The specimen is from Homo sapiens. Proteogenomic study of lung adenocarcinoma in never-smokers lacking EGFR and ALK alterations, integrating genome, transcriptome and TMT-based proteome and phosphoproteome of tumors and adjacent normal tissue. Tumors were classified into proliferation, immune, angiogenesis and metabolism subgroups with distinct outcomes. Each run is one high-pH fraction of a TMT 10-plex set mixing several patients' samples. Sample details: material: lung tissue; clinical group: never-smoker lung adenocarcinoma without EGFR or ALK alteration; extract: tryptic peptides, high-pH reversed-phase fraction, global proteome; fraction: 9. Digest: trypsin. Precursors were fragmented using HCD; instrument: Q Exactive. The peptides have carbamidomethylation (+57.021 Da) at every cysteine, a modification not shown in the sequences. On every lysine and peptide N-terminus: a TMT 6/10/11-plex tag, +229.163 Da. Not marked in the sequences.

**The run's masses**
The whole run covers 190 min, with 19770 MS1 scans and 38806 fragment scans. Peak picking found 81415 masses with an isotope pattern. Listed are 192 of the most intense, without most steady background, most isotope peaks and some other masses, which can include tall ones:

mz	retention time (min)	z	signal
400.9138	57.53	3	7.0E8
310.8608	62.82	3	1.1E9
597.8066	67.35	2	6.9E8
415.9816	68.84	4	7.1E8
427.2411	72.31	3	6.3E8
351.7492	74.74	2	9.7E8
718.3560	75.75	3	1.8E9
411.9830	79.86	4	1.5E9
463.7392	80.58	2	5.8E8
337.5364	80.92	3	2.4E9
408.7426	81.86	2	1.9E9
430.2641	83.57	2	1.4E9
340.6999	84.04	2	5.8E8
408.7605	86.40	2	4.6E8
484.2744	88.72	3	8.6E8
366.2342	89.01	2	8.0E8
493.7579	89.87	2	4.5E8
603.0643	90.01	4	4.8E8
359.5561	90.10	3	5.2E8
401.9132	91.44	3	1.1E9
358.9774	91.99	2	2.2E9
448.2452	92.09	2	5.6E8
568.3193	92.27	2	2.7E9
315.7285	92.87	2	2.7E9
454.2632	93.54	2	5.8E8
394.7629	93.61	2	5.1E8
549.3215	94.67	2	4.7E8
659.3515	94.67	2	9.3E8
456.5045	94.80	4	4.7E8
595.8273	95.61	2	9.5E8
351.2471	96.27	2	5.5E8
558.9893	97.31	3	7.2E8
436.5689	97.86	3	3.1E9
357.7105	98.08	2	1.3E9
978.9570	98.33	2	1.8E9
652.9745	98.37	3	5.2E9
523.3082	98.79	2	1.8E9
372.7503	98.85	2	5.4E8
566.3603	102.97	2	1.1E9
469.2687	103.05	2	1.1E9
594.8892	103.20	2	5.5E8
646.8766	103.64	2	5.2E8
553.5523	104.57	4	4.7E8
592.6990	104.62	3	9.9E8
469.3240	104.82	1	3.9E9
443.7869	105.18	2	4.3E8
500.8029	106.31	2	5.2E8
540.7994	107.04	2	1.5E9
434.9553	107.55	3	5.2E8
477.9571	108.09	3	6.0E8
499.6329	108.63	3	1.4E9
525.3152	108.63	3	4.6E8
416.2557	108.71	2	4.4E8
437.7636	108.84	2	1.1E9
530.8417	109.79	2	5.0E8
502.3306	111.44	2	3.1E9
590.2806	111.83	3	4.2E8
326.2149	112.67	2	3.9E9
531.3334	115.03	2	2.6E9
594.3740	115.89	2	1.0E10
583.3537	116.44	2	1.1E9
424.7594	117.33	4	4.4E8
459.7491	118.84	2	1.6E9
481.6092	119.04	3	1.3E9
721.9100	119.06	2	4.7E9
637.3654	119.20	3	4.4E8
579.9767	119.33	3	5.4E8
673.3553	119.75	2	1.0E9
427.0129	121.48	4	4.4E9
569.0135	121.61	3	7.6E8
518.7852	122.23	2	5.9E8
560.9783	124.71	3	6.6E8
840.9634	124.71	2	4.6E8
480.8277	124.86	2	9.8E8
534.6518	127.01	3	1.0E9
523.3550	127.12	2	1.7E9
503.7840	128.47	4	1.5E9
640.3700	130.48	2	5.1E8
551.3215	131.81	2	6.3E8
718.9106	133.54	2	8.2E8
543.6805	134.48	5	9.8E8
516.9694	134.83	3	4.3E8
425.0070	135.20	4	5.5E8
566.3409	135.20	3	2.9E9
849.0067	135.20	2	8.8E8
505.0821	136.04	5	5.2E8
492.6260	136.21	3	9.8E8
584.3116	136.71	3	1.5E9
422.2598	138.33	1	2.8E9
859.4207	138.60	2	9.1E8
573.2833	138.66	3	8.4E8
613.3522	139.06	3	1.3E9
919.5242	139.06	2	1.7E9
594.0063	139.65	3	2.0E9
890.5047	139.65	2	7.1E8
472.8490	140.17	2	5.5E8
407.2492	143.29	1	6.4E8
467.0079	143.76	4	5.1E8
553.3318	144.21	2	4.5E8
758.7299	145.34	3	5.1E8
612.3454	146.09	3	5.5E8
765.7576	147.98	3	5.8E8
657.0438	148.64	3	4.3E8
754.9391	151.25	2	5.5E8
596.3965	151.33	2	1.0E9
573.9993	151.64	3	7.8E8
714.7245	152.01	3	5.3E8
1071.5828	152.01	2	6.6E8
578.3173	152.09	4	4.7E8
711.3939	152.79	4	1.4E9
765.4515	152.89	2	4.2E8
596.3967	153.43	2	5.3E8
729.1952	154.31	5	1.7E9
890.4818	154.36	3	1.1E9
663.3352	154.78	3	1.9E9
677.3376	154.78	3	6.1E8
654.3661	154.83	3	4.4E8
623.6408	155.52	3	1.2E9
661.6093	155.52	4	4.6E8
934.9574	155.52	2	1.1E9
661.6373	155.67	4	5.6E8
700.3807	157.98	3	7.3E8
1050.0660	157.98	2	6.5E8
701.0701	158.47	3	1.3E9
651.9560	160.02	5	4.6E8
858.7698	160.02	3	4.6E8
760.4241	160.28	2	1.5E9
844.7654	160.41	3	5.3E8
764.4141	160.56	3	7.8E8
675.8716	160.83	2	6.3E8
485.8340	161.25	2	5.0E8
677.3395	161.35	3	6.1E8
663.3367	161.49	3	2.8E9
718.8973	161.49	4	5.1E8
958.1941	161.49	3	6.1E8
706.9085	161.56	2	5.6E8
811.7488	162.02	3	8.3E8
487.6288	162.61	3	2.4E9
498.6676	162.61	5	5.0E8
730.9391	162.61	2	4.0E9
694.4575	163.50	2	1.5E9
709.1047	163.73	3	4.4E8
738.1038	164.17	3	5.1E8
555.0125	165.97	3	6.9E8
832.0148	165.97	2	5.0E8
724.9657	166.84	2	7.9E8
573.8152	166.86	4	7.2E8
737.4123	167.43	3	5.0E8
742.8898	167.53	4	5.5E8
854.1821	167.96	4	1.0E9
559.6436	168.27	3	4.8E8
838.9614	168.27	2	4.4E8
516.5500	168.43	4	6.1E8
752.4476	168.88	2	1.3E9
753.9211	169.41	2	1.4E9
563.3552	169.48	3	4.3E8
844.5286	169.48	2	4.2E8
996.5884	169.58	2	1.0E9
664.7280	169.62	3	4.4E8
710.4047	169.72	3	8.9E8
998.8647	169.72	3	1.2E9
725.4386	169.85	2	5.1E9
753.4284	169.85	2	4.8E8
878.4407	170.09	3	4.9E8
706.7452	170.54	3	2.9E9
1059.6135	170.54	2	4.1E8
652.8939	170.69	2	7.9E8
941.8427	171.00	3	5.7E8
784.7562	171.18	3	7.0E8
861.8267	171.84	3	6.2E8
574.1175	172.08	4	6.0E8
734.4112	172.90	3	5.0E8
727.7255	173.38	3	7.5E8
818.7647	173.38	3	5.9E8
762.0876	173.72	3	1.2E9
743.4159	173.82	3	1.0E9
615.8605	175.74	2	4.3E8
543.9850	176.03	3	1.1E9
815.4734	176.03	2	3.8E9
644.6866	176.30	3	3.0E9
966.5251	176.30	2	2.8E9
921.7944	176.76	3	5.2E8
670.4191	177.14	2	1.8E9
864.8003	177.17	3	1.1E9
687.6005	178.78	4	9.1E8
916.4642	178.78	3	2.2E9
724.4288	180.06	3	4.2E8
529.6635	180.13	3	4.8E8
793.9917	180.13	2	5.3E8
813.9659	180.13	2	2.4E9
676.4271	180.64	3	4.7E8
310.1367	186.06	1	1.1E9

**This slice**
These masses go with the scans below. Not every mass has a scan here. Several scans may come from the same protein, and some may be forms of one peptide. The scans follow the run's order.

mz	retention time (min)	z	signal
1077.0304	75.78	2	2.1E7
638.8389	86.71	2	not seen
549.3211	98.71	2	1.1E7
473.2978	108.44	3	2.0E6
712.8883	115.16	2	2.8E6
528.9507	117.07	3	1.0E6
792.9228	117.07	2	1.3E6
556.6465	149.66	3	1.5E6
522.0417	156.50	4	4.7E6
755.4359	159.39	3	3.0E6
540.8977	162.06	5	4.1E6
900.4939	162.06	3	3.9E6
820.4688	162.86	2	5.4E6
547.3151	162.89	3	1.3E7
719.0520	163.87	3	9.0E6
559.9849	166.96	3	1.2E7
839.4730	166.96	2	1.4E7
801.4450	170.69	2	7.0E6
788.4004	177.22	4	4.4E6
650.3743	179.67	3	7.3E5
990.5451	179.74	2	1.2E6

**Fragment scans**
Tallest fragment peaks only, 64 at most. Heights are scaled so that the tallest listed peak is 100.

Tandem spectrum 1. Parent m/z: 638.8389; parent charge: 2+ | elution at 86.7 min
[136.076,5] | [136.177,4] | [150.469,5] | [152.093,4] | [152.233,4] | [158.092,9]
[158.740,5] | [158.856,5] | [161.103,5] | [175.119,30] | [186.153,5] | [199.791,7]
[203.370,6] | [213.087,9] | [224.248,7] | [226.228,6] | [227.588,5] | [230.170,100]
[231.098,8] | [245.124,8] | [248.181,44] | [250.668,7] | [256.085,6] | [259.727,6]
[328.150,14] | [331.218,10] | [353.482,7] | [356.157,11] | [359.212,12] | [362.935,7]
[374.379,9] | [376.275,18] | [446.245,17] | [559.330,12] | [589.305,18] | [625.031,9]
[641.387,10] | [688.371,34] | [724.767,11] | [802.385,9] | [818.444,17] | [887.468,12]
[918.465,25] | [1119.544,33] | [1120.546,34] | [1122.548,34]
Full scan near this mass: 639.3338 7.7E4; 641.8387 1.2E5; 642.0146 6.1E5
What each peak is: 175.119 (y1), 589.305 (y5), 918.465 (y8), 359.212 (b1), 446.245 (b2), 559.330 (b3), 688.371 (b4), 887.468 (b6), 158.092 (y1-NH3), 245.124 (y2-NH3), 331.218 (a1), 230.170 (whole tag)
Plausible peptides:
  ESLEQAQSR, probability 80%

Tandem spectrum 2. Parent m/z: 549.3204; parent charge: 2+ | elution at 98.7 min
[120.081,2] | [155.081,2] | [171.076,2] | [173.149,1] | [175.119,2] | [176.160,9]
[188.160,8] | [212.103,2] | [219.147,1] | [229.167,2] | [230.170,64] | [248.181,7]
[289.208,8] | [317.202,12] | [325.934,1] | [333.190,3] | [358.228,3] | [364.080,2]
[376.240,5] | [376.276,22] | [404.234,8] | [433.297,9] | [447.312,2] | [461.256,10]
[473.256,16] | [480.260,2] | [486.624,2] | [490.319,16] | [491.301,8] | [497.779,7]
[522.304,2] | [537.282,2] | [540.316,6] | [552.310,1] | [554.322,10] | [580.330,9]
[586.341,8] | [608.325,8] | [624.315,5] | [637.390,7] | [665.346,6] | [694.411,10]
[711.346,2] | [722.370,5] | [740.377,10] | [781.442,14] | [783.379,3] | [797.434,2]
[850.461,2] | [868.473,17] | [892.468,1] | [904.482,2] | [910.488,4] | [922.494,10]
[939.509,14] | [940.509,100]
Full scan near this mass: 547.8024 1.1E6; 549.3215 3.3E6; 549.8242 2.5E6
What each peak is: 376.276 (y1), 433.297 (y2), 490.319 (y3), 637.390 (y4), 694.411 (y5), 781.442 (y6), 317.202 (b1), 404.234 (b2), 461.256 (b3), 608.325 (b4), 665.346 (b5), 722.370 (b6), 289.208 (a1), 376.240 (a2), 580.330 (a4), 540.316 (parent-H2O^2), 120.081 (immonium F), 230.170 (whole tag)
Plausible peptides:
  SSGFGGK, probability 99%

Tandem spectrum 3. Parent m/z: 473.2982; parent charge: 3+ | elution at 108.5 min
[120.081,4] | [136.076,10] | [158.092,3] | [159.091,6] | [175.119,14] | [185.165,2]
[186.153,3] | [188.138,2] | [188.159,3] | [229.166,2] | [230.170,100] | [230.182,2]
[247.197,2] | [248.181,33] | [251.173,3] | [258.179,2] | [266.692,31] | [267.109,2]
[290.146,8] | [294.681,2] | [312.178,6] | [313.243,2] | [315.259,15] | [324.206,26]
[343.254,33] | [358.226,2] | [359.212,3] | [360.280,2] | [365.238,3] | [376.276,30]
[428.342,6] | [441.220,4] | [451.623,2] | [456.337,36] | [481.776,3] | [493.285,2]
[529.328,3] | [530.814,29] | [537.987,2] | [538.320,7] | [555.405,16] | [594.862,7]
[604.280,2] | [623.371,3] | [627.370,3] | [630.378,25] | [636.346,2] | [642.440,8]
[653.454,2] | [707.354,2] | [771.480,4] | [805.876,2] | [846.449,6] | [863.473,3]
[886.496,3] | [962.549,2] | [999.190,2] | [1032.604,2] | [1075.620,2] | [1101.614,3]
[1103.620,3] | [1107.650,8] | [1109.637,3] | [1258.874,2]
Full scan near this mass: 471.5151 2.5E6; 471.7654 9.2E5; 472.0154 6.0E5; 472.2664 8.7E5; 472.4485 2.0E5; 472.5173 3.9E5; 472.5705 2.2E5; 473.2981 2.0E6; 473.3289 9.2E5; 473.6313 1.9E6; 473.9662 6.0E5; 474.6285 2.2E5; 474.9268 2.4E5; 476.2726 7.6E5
What each peak is: 376.276 (y1), 266.692 (y2^2), 324.206 (y3^2), 863.473 (y5), 962.549 (y6), 481.776 (y6^2), 1075.620 (y7), 538.320 (y7^2), 359.212 (y7^3), 343.254 (b1), 456.337 (b2), 555.405 (b3), 642.440 (b4), 771.480 (b5), 886.496 (b6), 258.179 (y2-NH3^2), 630.378 (y3-NH3), 846.449 (y5-NH3), 315.259 (a1), 428.342 (a2), 230.170 (whole tag)
Plausible peptides:
  LIVSEDRK, probability 50%
  LLVSEDRK, probability 50%

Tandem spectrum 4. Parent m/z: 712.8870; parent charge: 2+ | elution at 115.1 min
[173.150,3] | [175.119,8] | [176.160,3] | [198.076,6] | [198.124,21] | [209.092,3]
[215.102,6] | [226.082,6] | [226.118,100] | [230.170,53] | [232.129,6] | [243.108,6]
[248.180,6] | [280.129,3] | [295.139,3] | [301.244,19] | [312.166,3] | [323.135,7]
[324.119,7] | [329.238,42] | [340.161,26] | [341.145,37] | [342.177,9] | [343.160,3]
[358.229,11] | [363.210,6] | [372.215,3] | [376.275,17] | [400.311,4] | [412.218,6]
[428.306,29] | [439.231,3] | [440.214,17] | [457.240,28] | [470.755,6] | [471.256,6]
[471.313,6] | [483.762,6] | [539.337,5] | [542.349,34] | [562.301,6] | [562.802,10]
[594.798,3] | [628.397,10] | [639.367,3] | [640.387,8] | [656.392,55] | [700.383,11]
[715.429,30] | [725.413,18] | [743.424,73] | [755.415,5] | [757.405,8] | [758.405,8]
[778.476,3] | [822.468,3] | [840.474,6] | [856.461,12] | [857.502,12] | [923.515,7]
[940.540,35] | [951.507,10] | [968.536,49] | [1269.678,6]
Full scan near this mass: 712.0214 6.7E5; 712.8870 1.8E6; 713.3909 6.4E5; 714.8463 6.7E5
What each peak is: 232.129 (y2), 457.240 (y4), 329.238 (b1), 428.306 (b2), 542.349 (b3), 656.392 (b4), 743.424 (b5), 840.474 (b6), 968.536 (b7), 215.102 (y2-NH3), 342.177 (y3-H2O), 343.160 (y3-NH3), 439.231 (y4-H2O), 440.214 (y4-NH3), 639.367 (b4-NH3), 725.413 (b5-H2O), 822.468 (b6-H2O), 951.507 (b7-NH3), 301.244 (a1), 400.311 (a2), 628.397 (a4), 715.429 (a5), 940.540 (a7), 198.124 (internal PQ-CO), 226.118 (internal PQ), 243.108 (internal QN), 340.161 (internal PQN), 230.170 (whole tag)
Plausible peptides:
  VVNNSPQPQNV, probability 99%

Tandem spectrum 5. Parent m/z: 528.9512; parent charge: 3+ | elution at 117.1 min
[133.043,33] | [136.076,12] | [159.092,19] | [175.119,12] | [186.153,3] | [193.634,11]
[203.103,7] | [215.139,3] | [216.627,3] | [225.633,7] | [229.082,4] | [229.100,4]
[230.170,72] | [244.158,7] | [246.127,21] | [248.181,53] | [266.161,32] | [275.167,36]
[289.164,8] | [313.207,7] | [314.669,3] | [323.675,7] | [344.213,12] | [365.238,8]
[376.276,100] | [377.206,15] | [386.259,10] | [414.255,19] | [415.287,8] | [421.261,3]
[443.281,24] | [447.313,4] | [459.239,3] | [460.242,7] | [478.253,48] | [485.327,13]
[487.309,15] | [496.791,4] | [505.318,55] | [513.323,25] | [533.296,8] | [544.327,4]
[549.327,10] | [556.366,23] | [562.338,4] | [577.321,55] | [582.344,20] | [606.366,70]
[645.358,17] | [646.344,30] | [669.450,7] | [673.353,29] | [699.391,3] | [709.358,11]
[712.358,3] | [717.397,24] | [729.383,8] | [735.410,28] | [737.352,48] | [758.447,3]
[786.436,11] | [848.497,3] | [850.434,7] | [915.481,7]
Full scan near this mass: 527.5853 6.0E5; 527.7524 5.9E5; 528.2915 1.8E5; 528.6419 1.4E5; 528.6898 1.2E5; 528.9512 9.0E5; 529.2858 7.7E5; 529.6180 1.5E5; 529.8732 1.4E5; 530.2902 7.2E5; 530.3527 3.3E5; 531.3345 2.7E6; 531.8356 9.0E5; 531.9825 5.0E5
What each peak is: 376.276 (y1), 505.318 (y2), 606.366 (y3), 735.410 (y4), 848.497 (y5), 377.206 (b1), 478.253 (b2), 577.321 (b3), 737.352 (b4), 850.434 (b5), 487.309 (y2-H2O), 244.158 (y2-H2O^2), 717.397 (y4-H2O), 414.255 (b2-CH4SO), 460.242 (b2-H2O), 513.323 (b3-CH4SO), 673.353 (b4-CH4SO), 786.436 (b5-CH4SO), 915.481 (b6-CH4SO), 549.327 (a3), 709.358 (a4), 133.043 (immonium C(cam)), 230.170 (whole tag)
Plausible peptides:
  M[Oxidation]TVCLETEK, probability 99%

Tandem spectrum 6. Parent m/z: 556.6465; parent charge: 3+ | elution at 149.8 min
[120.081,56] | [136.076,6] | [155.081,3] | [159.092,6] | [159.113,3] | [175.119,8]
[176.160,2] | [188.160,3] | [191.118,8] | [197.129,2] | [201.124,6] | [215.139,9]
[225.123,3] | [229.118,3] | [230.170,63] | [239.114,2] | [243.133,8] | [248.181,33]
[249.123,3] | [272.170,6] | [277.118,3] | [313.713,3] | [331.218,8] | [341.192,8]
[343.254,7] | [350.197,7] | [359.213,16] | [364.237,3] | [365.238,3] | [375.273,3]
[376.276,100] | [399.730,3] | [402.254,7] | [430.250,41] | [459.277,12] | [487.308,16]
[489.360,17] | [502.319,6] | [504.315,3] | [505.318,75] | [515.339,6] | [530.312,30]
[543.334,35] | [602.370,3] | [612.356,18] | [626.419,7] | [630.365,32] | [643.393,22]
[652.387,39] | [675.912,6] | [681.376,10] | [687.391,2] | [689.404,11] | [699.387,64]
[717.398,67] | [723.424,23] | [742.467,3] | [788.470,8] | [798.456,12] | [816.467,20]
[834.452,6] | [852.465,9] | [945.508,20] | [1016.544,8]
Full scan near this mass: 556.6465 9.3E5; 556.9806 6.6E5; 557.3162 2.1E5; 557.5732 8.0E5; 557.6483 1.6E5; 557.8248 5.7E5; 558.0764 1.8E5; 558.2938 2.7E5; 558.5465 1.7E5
What each peak is: 376.276 (y1), 505.318 (y2), 652.387 (y3), 723.424 (y4), 852.465 (y5), 359.213 (b1), 430.250 (b2), 543.334 (b3), 630.365 (b4), 717.398 (b5), 816.467 (b6), 945.508 (b7), 1016.544 (b8), 487.308 (y2-H2O), 834.452 (y5-H2O), 612.356 (b4-H2O), 699.387 (b5-H2O), 798.456 (b6-H2O), 331.218 (a1), 402.254 (a2), 515.339 (a3), 602.370 (a4), 689.404 (a5), 788.470 (a6), 201.124 (internal LS), 229.118 (internal VE), 249.123 (internal FE-CO), 277.118 (internal FE), 120.081 (immonium F), 230.170 (whole tag)
Plausible peptides:
  EALSSVEAFEK, probability 99%
Apparently also in the isolation window: TQAIVCQQLDLTHLK, charge 4, m/z 557.32; its peaks: 459.277 (b2), 489.360 (y2), 530.312 (b3), 626.419 (y3), 643.393 (b4), 742.467 (b5)

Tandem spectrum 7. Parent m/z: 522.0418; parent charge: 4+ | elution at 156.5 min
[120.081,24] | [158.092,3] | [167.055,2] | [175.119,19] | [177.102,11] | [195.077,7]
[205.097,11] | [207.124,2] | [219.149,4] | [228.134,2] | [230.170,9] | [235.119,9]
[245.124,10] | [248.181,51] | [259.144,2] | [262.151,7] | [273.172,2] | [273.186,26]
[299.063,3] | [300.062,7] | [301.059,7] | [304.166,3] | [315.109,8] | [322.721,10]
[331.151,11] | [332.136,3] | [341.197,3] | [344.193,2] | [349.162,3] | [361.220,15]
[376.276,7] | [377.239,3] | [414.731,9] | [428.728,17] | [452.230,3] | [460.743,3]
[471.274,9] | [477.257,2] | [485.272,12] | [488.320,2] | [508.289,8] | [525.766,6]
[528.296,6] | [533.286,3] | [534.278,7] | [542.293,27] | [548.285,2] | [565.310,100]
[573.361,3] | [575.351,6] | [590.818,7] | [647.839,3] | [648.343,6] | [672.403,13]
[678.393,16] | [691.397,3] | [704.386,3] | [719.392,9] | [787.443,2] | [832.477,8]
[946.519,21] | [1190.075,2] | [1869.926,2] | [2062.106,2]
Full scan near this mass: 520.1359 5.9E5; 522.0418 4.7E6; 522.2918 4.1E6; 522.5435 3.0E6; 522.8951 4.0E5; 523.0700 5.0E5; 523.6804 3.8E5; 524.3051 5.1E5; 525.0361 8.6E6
What each peak is: 175.119 (y1), 262.151 (y2), 361.220 (y3), 508.289 (y4), 565.310 (y5), 678.393 (y6), 460.743 (b7^2), 534.278 (b8^2), 590.818 (b9^2), 647.839 (b10^2), 704.386 (b11^2), 158.092 (y1-NH3), 245.124 (y2-NH3), 344.193 (y3-NH3), 548.285 (y5-NH3), 452.230 (b7-NH3^2), 525.766 (b8-NH3^2), 304.166 (internal GFV), 120.081 (immonium F), 230.170 (whole tag)
Plausible peptides:
  NPHPSSAFLNLIGFVSR, probability 99%

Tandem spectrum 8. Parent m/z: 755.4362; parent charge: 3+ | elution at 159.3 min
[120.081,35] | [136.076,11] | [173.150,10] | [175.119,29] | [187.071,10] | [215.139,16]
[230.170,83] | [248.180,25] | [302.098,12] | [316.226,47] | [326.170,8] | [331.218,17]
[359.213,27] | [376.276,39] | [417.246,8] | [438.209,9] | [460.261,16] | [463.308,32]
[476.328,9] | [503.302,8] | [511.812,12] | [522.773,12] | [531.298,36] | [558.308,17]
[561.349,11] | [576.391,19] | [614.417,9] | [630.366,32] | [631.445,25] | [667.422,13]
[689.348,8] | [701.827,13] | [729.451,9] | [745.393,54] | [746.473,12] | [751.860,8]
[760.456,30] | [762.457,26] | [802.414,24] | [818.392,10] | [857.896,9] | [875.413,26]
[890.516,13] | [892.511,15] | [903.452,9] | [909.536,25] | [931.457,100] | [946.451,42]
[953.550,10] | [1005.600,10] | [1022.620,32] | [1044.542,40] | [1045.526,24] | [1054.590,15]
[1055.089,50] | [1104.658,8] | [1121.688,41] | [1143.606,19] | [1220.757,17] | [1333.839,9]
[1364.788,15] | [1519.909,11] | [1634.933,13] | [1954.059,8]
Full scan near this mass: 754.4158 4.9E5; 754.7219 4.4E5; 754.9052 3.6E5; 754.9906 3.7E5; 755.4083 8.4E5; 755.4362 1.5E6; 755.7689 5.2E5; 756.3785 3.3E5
What each peak is: 175.119 (y1), 631.445 (y3), 316.226 (y3^2), 746.473 (y4), 909.536 (y5), 1022.620 (y6), 511.812 (y6^2), 1121.688 (y7), 561.349 (y7^2), 1220.757 (y8), 1333.839 (y9), 667.422 (y9^2), 1519.909 (y11), 760.456 (y11^2), 1634.933 (y12), 953.550 (y15^2), 359.213 (b1), 460.261 (b2), 531.298 (b3), 630.366 (b4), 745.393 (b5), 802.414 (b6), 931.457 (b7), 1044.542 (b8), 1143.606 (b9), 614.417 (y3-NH3), 729.451 (y4-NH3), 892.511 (y5-NH3), 1005.600 (y6-NH3), 1104.658 (y7-NH3), 331.218 (a1), 503.302 (a3), 187.071 (internal GE), 302.098 (internal DGE), 136.076 (immonium Y), 230.170 (whole tag)
Plausible peptides:
  ETAVDGELVVLYDVKR, probability 99%

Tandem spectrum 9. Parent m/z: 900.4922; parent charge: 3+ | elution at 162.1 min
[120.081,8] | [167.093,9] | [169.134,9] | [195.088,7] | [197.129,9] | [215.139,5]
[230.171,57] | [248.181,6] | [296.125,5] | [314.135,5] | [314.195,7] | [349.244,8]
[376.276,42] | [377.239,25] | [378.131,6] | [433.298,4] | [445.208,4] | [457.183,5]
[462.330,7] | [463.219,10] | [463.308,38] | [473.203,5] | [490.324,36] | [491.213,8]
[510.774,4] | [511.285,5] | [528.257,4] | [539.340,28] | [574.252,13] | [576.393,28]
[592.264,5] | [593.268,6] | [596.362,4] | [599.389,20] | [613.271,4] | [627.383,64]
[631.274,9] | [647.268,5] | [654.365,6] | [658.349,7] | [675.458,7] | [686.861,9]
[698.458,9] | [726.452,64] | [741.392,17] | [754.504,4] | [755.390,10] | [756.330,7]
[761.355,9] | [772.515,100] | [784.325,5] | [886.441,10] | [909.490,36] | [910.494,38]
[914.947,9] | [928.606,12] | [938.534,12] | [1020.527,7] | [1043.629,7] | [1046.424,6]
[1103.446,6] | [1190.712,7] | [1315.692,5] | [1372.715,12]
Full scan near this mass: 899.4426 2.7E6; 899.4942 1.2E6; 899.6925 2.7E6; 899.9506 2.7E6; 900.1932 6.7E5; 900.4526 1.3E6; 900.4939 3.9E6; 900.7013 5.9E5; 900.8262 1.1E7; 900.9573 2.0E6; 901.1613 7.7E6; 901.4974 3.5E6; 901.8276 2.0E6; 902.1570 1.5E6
What each peak is: 376.276 (y1), 463.308 (y2), 576.393 (y3), 675.458 (y4), 772.515 (y5), 928.606 (y7), 1043.629 (y8), 1190.712 (y9), 377.239 (b1), 490.324 (b2), 627.383 (b3), 314.195 (b3^2), 726.452 (b4), 938.534 (b6), 1315.692 (b9), 658.349 (b9^2), 1372.715 (b10), 686.861 (b10^2), 755.390 (b11^2), 886.441 (b13^2), 914.947 (b14^2), 754.504 (y5-H2O), 511.285 (b7-H2O^2), 349.244 (a1), 462.330 (a2), 599.389 (a3), 698.458 (a4), 167.093 (internal GH-CO), 169.134 (internal VP-CO), 195.088 (internal GH), 197.129 (internal VP), 296.125 (internal PDT-H2O), 314.135 (internal PDT), 457.183 (internal GHFD), 647.268 (internal PDTFEG), 120.081 (immonium F), 230.171 (whole tag)
Plausible peptides:
  FLHVPDTFEGHFDGVPVISK, probability 99%

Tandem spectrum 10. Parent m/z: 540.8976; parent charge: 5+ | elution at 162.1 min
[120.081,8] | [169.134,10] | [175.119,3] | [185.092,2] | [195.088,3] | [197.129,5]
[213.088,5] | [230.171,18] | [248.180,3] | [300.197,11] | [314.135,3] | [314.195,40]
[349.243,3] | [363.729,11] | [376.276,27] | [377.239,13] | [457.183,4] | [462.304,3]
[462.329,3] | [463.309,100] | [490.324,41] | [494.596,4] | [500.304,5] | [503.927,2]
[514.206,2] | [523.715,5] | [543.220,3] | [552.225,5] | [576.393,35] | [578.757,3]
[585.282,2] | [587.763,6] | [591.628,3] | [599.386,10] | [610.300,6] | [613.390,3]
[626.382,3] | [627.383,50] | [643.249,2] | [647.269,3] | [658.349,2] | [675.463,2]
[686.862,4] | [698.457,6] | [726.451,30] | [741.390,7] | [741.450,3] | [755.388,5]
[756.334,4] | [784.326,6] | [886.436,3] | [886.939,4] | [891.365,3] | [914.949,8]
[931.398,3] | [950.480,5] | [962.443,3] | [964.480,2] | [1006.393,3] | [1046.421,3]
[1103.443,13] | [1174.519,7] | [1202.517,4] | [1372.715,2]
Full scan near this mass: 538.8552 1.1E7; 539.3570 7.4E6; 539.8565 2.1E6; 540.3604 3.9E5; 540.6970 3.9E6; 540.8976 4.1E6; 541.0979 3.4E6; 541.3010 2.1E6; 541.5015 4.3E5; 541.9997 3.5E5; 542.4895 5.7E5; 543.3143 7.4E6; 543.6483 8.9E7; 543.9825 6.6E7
What each peak is: 376.276 (y1), 463.309 (y2), 576.393 (y3), 675.463 (y4), 377.239 (b1), 490.324 (b2), 627.383 (b3), 314.195 (b3^2), 726.451 (b4), 363.729 (b4^2), 658.349 (b9^2), 1372.715 (b10), 686.862 (b10^2), 755.388 (b11^2), 503.927 (b11^3), 886.436 (b13^2), 914.949 (b14^2), 610.300 (b14^3), 964.480 (b15^2), 349.243 (a1), 462.329 (a2), 599.386 (a3), 698.457 (a4), 169.134 (internal VP-CO), 185.092 (internal PD-CO), 195.088 (internal GH), 197.129 (internal VP), 213.088 (internal PD), 314.135 (internal PDT), 457.183 (internal GHFD), 647.269 (internal PDTFEG), 120.081 (immonium F), 230.171 (whole tag), 886.939 (b13^2 isotope)
Plausible peptides:
  FLHVPDTFEGHFDGVPVISK via the M+1 peak, probability 99%

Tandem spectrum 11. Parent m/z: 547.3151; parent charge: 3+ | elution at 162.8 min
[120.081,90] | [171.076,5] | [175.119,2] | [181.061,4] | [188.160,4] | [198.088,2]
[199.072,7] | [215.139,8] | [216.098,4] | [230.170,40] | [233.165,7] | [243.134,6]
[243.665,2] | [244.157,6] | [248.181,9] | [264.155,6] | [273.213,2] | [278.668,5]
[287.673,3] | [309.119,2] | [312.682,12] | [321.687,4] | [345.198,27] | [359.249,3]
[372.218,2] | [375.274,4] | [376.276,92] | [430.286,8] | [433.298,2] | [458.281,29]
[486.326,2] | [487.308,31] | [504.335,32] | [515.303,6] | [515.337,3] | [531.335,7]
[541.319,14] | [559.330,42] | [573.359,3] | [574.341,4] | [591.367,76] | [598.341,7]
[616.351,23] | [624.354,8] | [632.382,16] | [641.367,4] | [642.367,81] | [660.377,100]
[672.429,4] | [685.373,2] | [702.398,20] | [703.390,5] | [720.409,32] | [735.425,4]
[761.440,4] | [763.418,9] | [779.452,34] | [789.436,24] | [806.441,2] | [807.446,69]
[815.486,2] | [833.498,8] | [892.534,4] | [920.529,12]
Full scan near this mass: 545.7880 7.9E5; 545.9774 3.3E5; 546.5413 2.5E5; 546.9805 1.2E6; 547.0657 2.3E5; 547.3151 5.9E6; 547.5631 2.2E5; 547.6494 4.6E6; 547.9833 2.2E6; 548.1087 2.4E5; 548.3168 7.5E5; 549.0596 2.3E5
What each peak is: 376.276 (y1), 504.335 (y2), 591.367 (y3), 720.409 (y4), 833.498 (y5), 345.198 (b1), 458.281 (b2), 559.330 (b3), 660.377 (b4), 807.446 (b5), 920.529 (b6), 359.249 (y1-NH3), 486.326 (y2-H2O), 487.308 (y2-NH3), 244.157 (y2-NH3^2), 573.359 (y3-H2O), 574.341 (y3-NH3), 287.673 (y3-NH3^2), 702.398 (y4-H2O), 703.390 (y4-NH3), 815.486 (y5-H2O), 642.367 (b4-H2O), 789.436 (b5-H2O), 430.286 (a2), 531.335 (a3), 632.382 (a4), 779.452 (a5), 892.534 (a6), 198.088 (internal SQ-H2O), 215.139 (internal LT), 216.098 (internal SQ), 243.134 (internal LE), 120.081 (immonium F), 230.170 (whole tag)
Plausible peptides:
  DLTTFLESQK, probability 99%

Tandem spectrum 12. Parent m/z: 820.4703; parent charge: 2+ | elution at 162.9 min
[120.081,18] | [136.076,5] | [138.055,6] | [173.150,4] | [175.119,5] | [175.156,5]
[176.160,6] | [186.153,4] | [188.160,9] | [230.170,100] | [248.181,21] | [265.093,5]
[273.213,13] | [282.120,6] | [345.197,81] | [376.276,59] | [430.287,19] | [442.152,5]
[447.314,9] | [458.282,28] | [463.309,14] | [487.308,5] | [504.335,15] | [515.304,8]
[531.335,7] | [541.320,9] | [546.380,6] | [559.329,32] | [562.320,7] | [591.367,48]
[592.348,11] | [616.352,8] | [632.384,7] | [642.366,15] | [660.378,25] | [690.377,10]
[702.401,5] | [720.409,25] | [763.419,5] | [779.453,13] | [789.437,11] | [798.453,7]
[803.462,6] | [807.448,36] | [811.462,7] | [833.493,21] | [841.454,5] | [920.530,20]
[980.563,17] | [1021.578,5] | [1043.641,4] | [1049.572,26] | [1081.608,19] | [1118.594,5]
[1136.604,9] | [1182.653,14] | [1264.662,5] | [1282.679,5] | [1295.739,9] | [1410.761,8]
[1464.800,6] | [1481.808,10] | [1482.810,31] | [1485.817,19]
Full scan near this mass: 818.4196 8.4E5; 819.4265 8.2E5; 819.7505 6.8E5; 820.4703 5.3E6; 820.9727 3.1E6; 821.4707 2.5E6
Same neutral mass as scan 11, in a different charge state and at about the same time. Shared peaks include scan 11's b4, b5, b6, y1, y2, y3, y4 and y5.
What each peak is: 376.276 (y1), 504.335 (y2), 591.367 (y3), 720.409 (y4), 833.493 (y5), 980.563 (y6), 1081.608 (y7), 1182.653 (y8), 1295.739 (y9), 345.197 (b1), 458.282 (b2), 559.329 (b3), 660.378 (b4), 807.448 (b5), 920.530 (b6), 1049.572 (b7), 1136.604 (b8), 1264.662 (b9), 487.308 (y2-NH3), 702.401 (y4-H2O), 541.320 (b3-H2O), 642.366 (b4-H2O), 789.437 (b5-H2O), 1118.594 (b8-H2O), 430.287 (a2), 531.335 (a3), 632.384 (a4), 779.453 (a5), 1021.578 (a7), 811.462 (parent-H2O^2), 120.081 (immonium F), 230.170 (whole tag)
Plausible peptides:
  DLTTFLESQK, probability 99%

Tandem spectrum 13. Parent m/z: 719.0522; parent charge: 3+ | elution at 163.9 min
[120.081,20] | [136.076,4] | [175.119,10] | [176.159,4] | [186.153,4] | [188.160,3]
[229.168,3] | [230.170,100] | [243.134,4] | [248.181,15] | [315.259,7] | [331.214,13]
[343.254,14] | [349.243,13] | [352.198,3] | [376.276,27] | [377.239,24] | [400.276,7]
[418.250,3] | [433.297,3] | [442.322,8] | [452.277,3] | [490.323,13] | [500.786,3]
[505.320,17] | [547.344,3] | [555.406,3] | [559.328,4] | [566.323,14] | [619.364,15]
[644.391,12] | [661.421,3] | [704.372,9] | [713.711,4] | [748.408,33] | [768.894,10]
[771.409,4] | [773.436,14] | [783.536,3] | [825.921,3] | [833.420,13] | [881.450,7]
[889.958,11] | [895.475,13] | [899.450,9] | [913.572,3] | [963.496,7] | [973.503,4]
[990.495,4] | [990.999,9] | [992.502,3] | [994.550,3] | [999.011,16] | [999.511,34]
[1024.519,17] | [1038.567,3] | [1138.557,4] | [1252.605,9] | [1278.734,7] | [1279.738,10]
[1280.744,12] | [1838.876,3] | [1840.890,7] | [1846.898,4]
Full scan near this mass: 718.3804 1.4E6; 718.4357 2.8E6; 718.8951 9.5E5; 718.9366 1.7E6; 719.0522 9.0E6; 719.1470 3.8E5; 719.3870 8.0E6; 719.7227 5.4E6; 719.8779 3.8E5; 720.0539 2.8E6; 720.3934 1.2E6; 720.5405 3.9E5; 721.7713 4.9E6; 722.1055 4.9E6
What each peak is: 376.276 (y1), 505.320 (y2), 661.421 (y3), 331.214 (y3^2), 452.277 (y5^2), 566.323 (y7^2), 704.372 (y9^2), 768.894 (y10^2), 833.420 (y11^2), 889.958 (y12^2), 377.239 (b1), 490.323 (b2), 619.364 (b3), 748.408 (b4), 895.475 (b5), 1024.519 (b6), 1138.557 (b7), 1252.605 (b8), 825.921 (b11^2), 644.391 (y3-NH3), 773.436 (y4-NH3), 500.786 (y6-NH3^2), 349.243 (a1), 243.134 (internal LE), 120.081 (immonium F), 230.170 (whole tag)
Plausible peptides:
  FLEEFENNLEREK, probability 99%

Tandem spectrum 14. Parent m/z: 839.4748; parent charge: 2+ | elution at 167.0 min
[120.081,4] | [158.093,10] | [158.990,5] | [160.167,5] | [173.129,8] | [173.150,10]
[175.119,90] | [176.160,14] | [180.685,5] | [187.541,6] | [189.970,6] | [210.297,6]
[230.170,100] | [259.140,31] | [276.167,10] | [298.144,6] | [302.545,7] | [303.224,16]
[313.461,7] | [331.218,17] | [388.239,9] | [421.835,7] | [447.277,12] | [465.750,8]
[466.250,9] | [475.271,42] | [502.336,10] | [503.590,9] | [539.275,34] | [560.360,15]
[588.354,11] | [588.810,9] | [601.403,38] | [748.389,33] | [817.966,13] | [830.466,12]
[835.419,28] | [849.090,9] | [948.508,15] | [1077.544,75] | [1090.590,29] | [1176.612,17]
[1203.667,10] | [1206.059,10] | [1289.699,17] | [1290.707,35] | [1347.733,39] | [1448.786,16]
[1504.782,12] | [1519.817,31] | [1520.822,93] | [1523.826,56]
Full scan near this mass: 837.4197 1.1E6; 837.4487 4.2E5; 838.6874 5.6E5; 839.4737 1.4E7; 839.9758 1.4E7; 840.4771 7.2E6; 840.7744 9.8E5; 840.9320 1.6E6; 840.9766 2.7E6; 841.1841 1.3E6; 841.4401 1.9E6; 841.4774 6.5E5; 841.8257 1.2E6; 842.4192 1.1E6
What each peak is: 175.119 (y1), 276.167 (y2), 502.336 (y4), 601.403 (y5), 1090.590 (y9), 1203.667 (y10), 1290.707 (y11), 1347.733 (y12), 331.218 (b1), 388.239 (b2), 475.271 (b3), 588.354 (b4), 748.389 (b5), 835.419 (b6), 948.508 (b7), 1077.544 (b8), 1176.612 (b9), 1289.699 (b10), 158.093 (y1-NH3), 259.140 (y2-NH3), 303.224 (a1), 447.277 (a3), 560.360 (a4), 830.466 (parent-H2O^2), 230.170 (whole tag)
Plausible peptides:
  TGSLCSLEVLITR, probability 99%

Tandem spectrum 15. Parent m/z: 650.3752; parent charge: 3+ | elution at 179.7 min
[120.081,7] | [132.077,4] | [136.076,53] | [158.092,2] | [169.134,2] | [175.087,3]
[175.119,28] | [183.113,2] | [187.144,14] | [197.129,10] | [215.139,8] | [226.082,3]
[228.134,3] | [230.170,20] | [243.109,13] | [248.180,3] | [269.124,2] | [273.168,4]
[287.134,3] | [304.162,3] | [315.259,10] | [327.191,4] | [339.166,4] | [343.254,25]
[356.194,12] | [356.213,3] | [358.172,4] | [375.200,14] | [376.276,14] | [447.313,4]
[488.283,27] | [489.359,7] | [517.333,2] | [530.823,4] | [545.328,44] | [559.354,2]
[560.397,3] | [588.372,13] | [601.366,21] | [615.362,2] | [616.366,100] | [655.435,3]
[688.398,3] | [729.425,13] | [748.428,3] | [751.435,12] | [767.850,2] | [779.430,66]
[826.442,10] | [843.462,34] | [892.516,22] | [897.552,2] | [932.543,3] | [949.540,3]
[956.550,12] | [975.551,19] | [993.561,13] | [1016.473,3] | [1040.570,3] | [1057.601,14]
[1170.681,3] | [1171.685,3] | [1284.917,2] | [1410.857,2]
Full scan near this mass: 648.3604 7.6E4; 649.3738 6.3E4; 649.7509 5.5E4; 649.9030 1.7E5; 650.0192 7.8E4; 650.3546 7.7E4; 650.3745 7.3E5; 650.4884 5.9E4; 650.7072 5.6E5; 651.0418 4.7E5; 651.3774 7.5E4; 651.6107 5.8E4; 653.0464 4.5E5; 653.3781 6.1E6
What each peak is: 175.119 (y1), 304.162 (y2), 375.200 (y3), 488.283 (y4), 601.366 (y5), 729.425 (y6), 843.462 (y7), 956.550 (y8), 1057.601 (y9), 1170.681 (y10), 343.254 (b1), 545.328 (b2), 616.366 (b3), 779.430 (b4), 892.516 (b5), 993.561 (b6), 158.092 (y1-NH3), 287.134 (y2-NH3), 358.172 (y3-NH3), 356.213 (y6-H2O^2), 826.442 (y7-NH3), 1040.570 (y9-NH3), 975.551 (b6-H2O), 315.259 (a1), 517.333 (a2), 588.372 (a3), 751.435 (a4), 187.144 (internal LT-CO), 197.129 (internal LT-H2O), 215.139 (internal LT), 228.134 (internal IN), 243.109 (internal NQ), 356.194 (internal INQ), 136.076 (immonium Y), 230.170 (whole tag), 1171.685 (y10 isotope)
Plausible peptides:
  LW[Oxidation]AYLTINQLLAER, probability 90%

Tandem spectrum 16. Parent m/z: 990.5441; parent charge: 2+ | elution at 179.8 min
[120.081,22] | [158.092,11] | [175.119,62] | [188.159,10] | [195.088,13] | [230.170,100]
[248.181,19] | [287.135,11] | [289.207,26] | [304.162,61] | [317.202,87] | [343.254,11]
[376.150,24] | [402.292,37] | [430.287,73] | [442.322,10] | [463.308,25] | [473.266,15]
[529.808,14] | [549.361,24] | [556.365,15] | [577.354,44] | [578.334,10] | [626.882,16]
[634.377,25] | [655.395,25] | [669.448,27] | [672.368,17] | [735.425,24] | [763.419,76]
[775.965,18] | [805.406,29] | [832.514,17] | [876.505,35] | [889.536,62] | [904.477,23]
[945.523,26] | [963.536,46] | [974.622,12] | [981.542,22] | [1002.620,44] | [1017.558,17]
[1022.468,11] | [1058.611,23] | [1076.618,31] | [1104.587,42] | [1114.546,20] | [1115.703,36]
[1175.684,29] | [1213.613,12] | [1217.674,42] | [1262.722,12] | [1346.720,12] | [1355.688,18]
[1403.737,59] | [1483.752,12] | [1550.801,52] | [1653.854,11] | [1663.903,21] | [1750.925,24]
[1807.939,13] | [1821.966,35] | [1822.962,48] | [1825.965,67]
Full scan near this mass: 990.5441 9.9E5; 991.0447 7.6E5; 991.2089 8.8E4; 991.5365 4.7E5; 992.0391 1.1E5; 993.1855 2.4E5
What each peak is: 175.119 (y1), 304.162 (y2), 805.406 (y7), 904.477 (y8), 1017.558 (y9), 1104.587 (y10), 1217.674 (y11), 1346.720 (y12), 1403.737 (y13), 1550.801 (y14), 1663.903 (y15), 317.202 (b1), 430.287 (b2), 577.354 (b3), 634.377 (b4), 763.419 (b5), 876.505 (b6), 963.536 (b7), 1076.618 (b8), 1175.684 (b9), 1262.722 (b10), 158.092 (y1-NH3), 287.135 (y2-NH3), 945.523 (b7-H2O), 1058.611 (b8-H2O), 289.207 (a1), 402.292 (a2), 549.361 (a3), 735.425 (a5), 981.542 (parent-H2O^2), 120.081 (immonium F), 230.170 (whole tag)
Plausible peptides:
  SLFGELSLVSATLEER, probability 99%

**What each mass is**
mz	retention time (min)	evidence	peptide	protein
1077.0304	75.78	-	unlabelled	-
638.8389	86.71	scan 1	ESLEQAQSR (uncertain)	RAPGEF2, if the peptide is right
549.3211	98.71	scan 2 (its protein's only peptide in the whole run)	SSGFGGK	CTTN (rests on one peptide)
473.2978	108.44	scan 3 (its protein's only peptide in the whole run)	LIVSEDRK (I or L uncertain)	TRIM60 (or a close relative) (rests on one peptide)
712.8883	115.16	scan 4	VVNNSPQPQNV	ITIH2
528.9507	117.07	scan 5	M[Oxidation]TVCLETEK	BLVRA
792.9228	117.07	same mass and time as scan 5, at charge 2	M[Oxidation]TVCLETEK	BLVRA
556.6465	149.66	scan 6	EALSSVEAFEK	TRAPPC10
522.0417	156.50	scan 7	NPHPSSAFLNLIGFVSR	BLVRA
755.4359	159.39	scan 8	ETAVDGELVVLYDVKR	ITIH2
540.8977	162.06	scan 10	FLHVPDTFEGHFDGVPVISK via the M+1 peak	ITIH2
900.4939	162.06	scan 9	FLHVPDTFEGHFDGVPVISK	ITIH2
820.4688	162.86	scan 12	DLTTFLESQK	TAOK3
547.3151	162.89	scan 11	DLTTFLESQK	TAOK3
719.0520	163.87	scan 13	FLEEFENNLEREK	RAPGEF2
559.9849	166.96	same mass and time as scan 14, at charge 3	TGSLCSLEVLITR	TRAPPC10
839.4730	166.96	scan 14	TGSLCSLEVLITR	TRAPPC10
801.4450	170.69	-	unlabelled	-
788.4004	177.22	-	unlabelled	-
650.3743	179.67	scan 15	LW[Oxidation]AYLTINQLLAER	ITIH2
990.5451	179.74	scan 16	SLFGELSLVSATLEER	BLVRA

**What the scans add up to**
- Scans 4, 8, 9, 10 and 15: 4 peptides of Inter-alpha-trypsin inhibitor heavy chain H2 (ITIH2, P19823). These scans cover residues 94-104, 223-242, 266-281 and 583-596 of its 946 residues.
- Scans 5, 7 and 16: 3 peptides of Biliverdin reductase A (BLVRA, P53004). These scans cover residues 29-45, 178-193 and 201-209 of its 296 residues.
- Scans 6 and 14: 2 peptides of Trafficking protein particle complex subunit 10 (TRAPPC10, P48553). These scans cover residues 446-456 and 1076-1088 of its 1259 residues.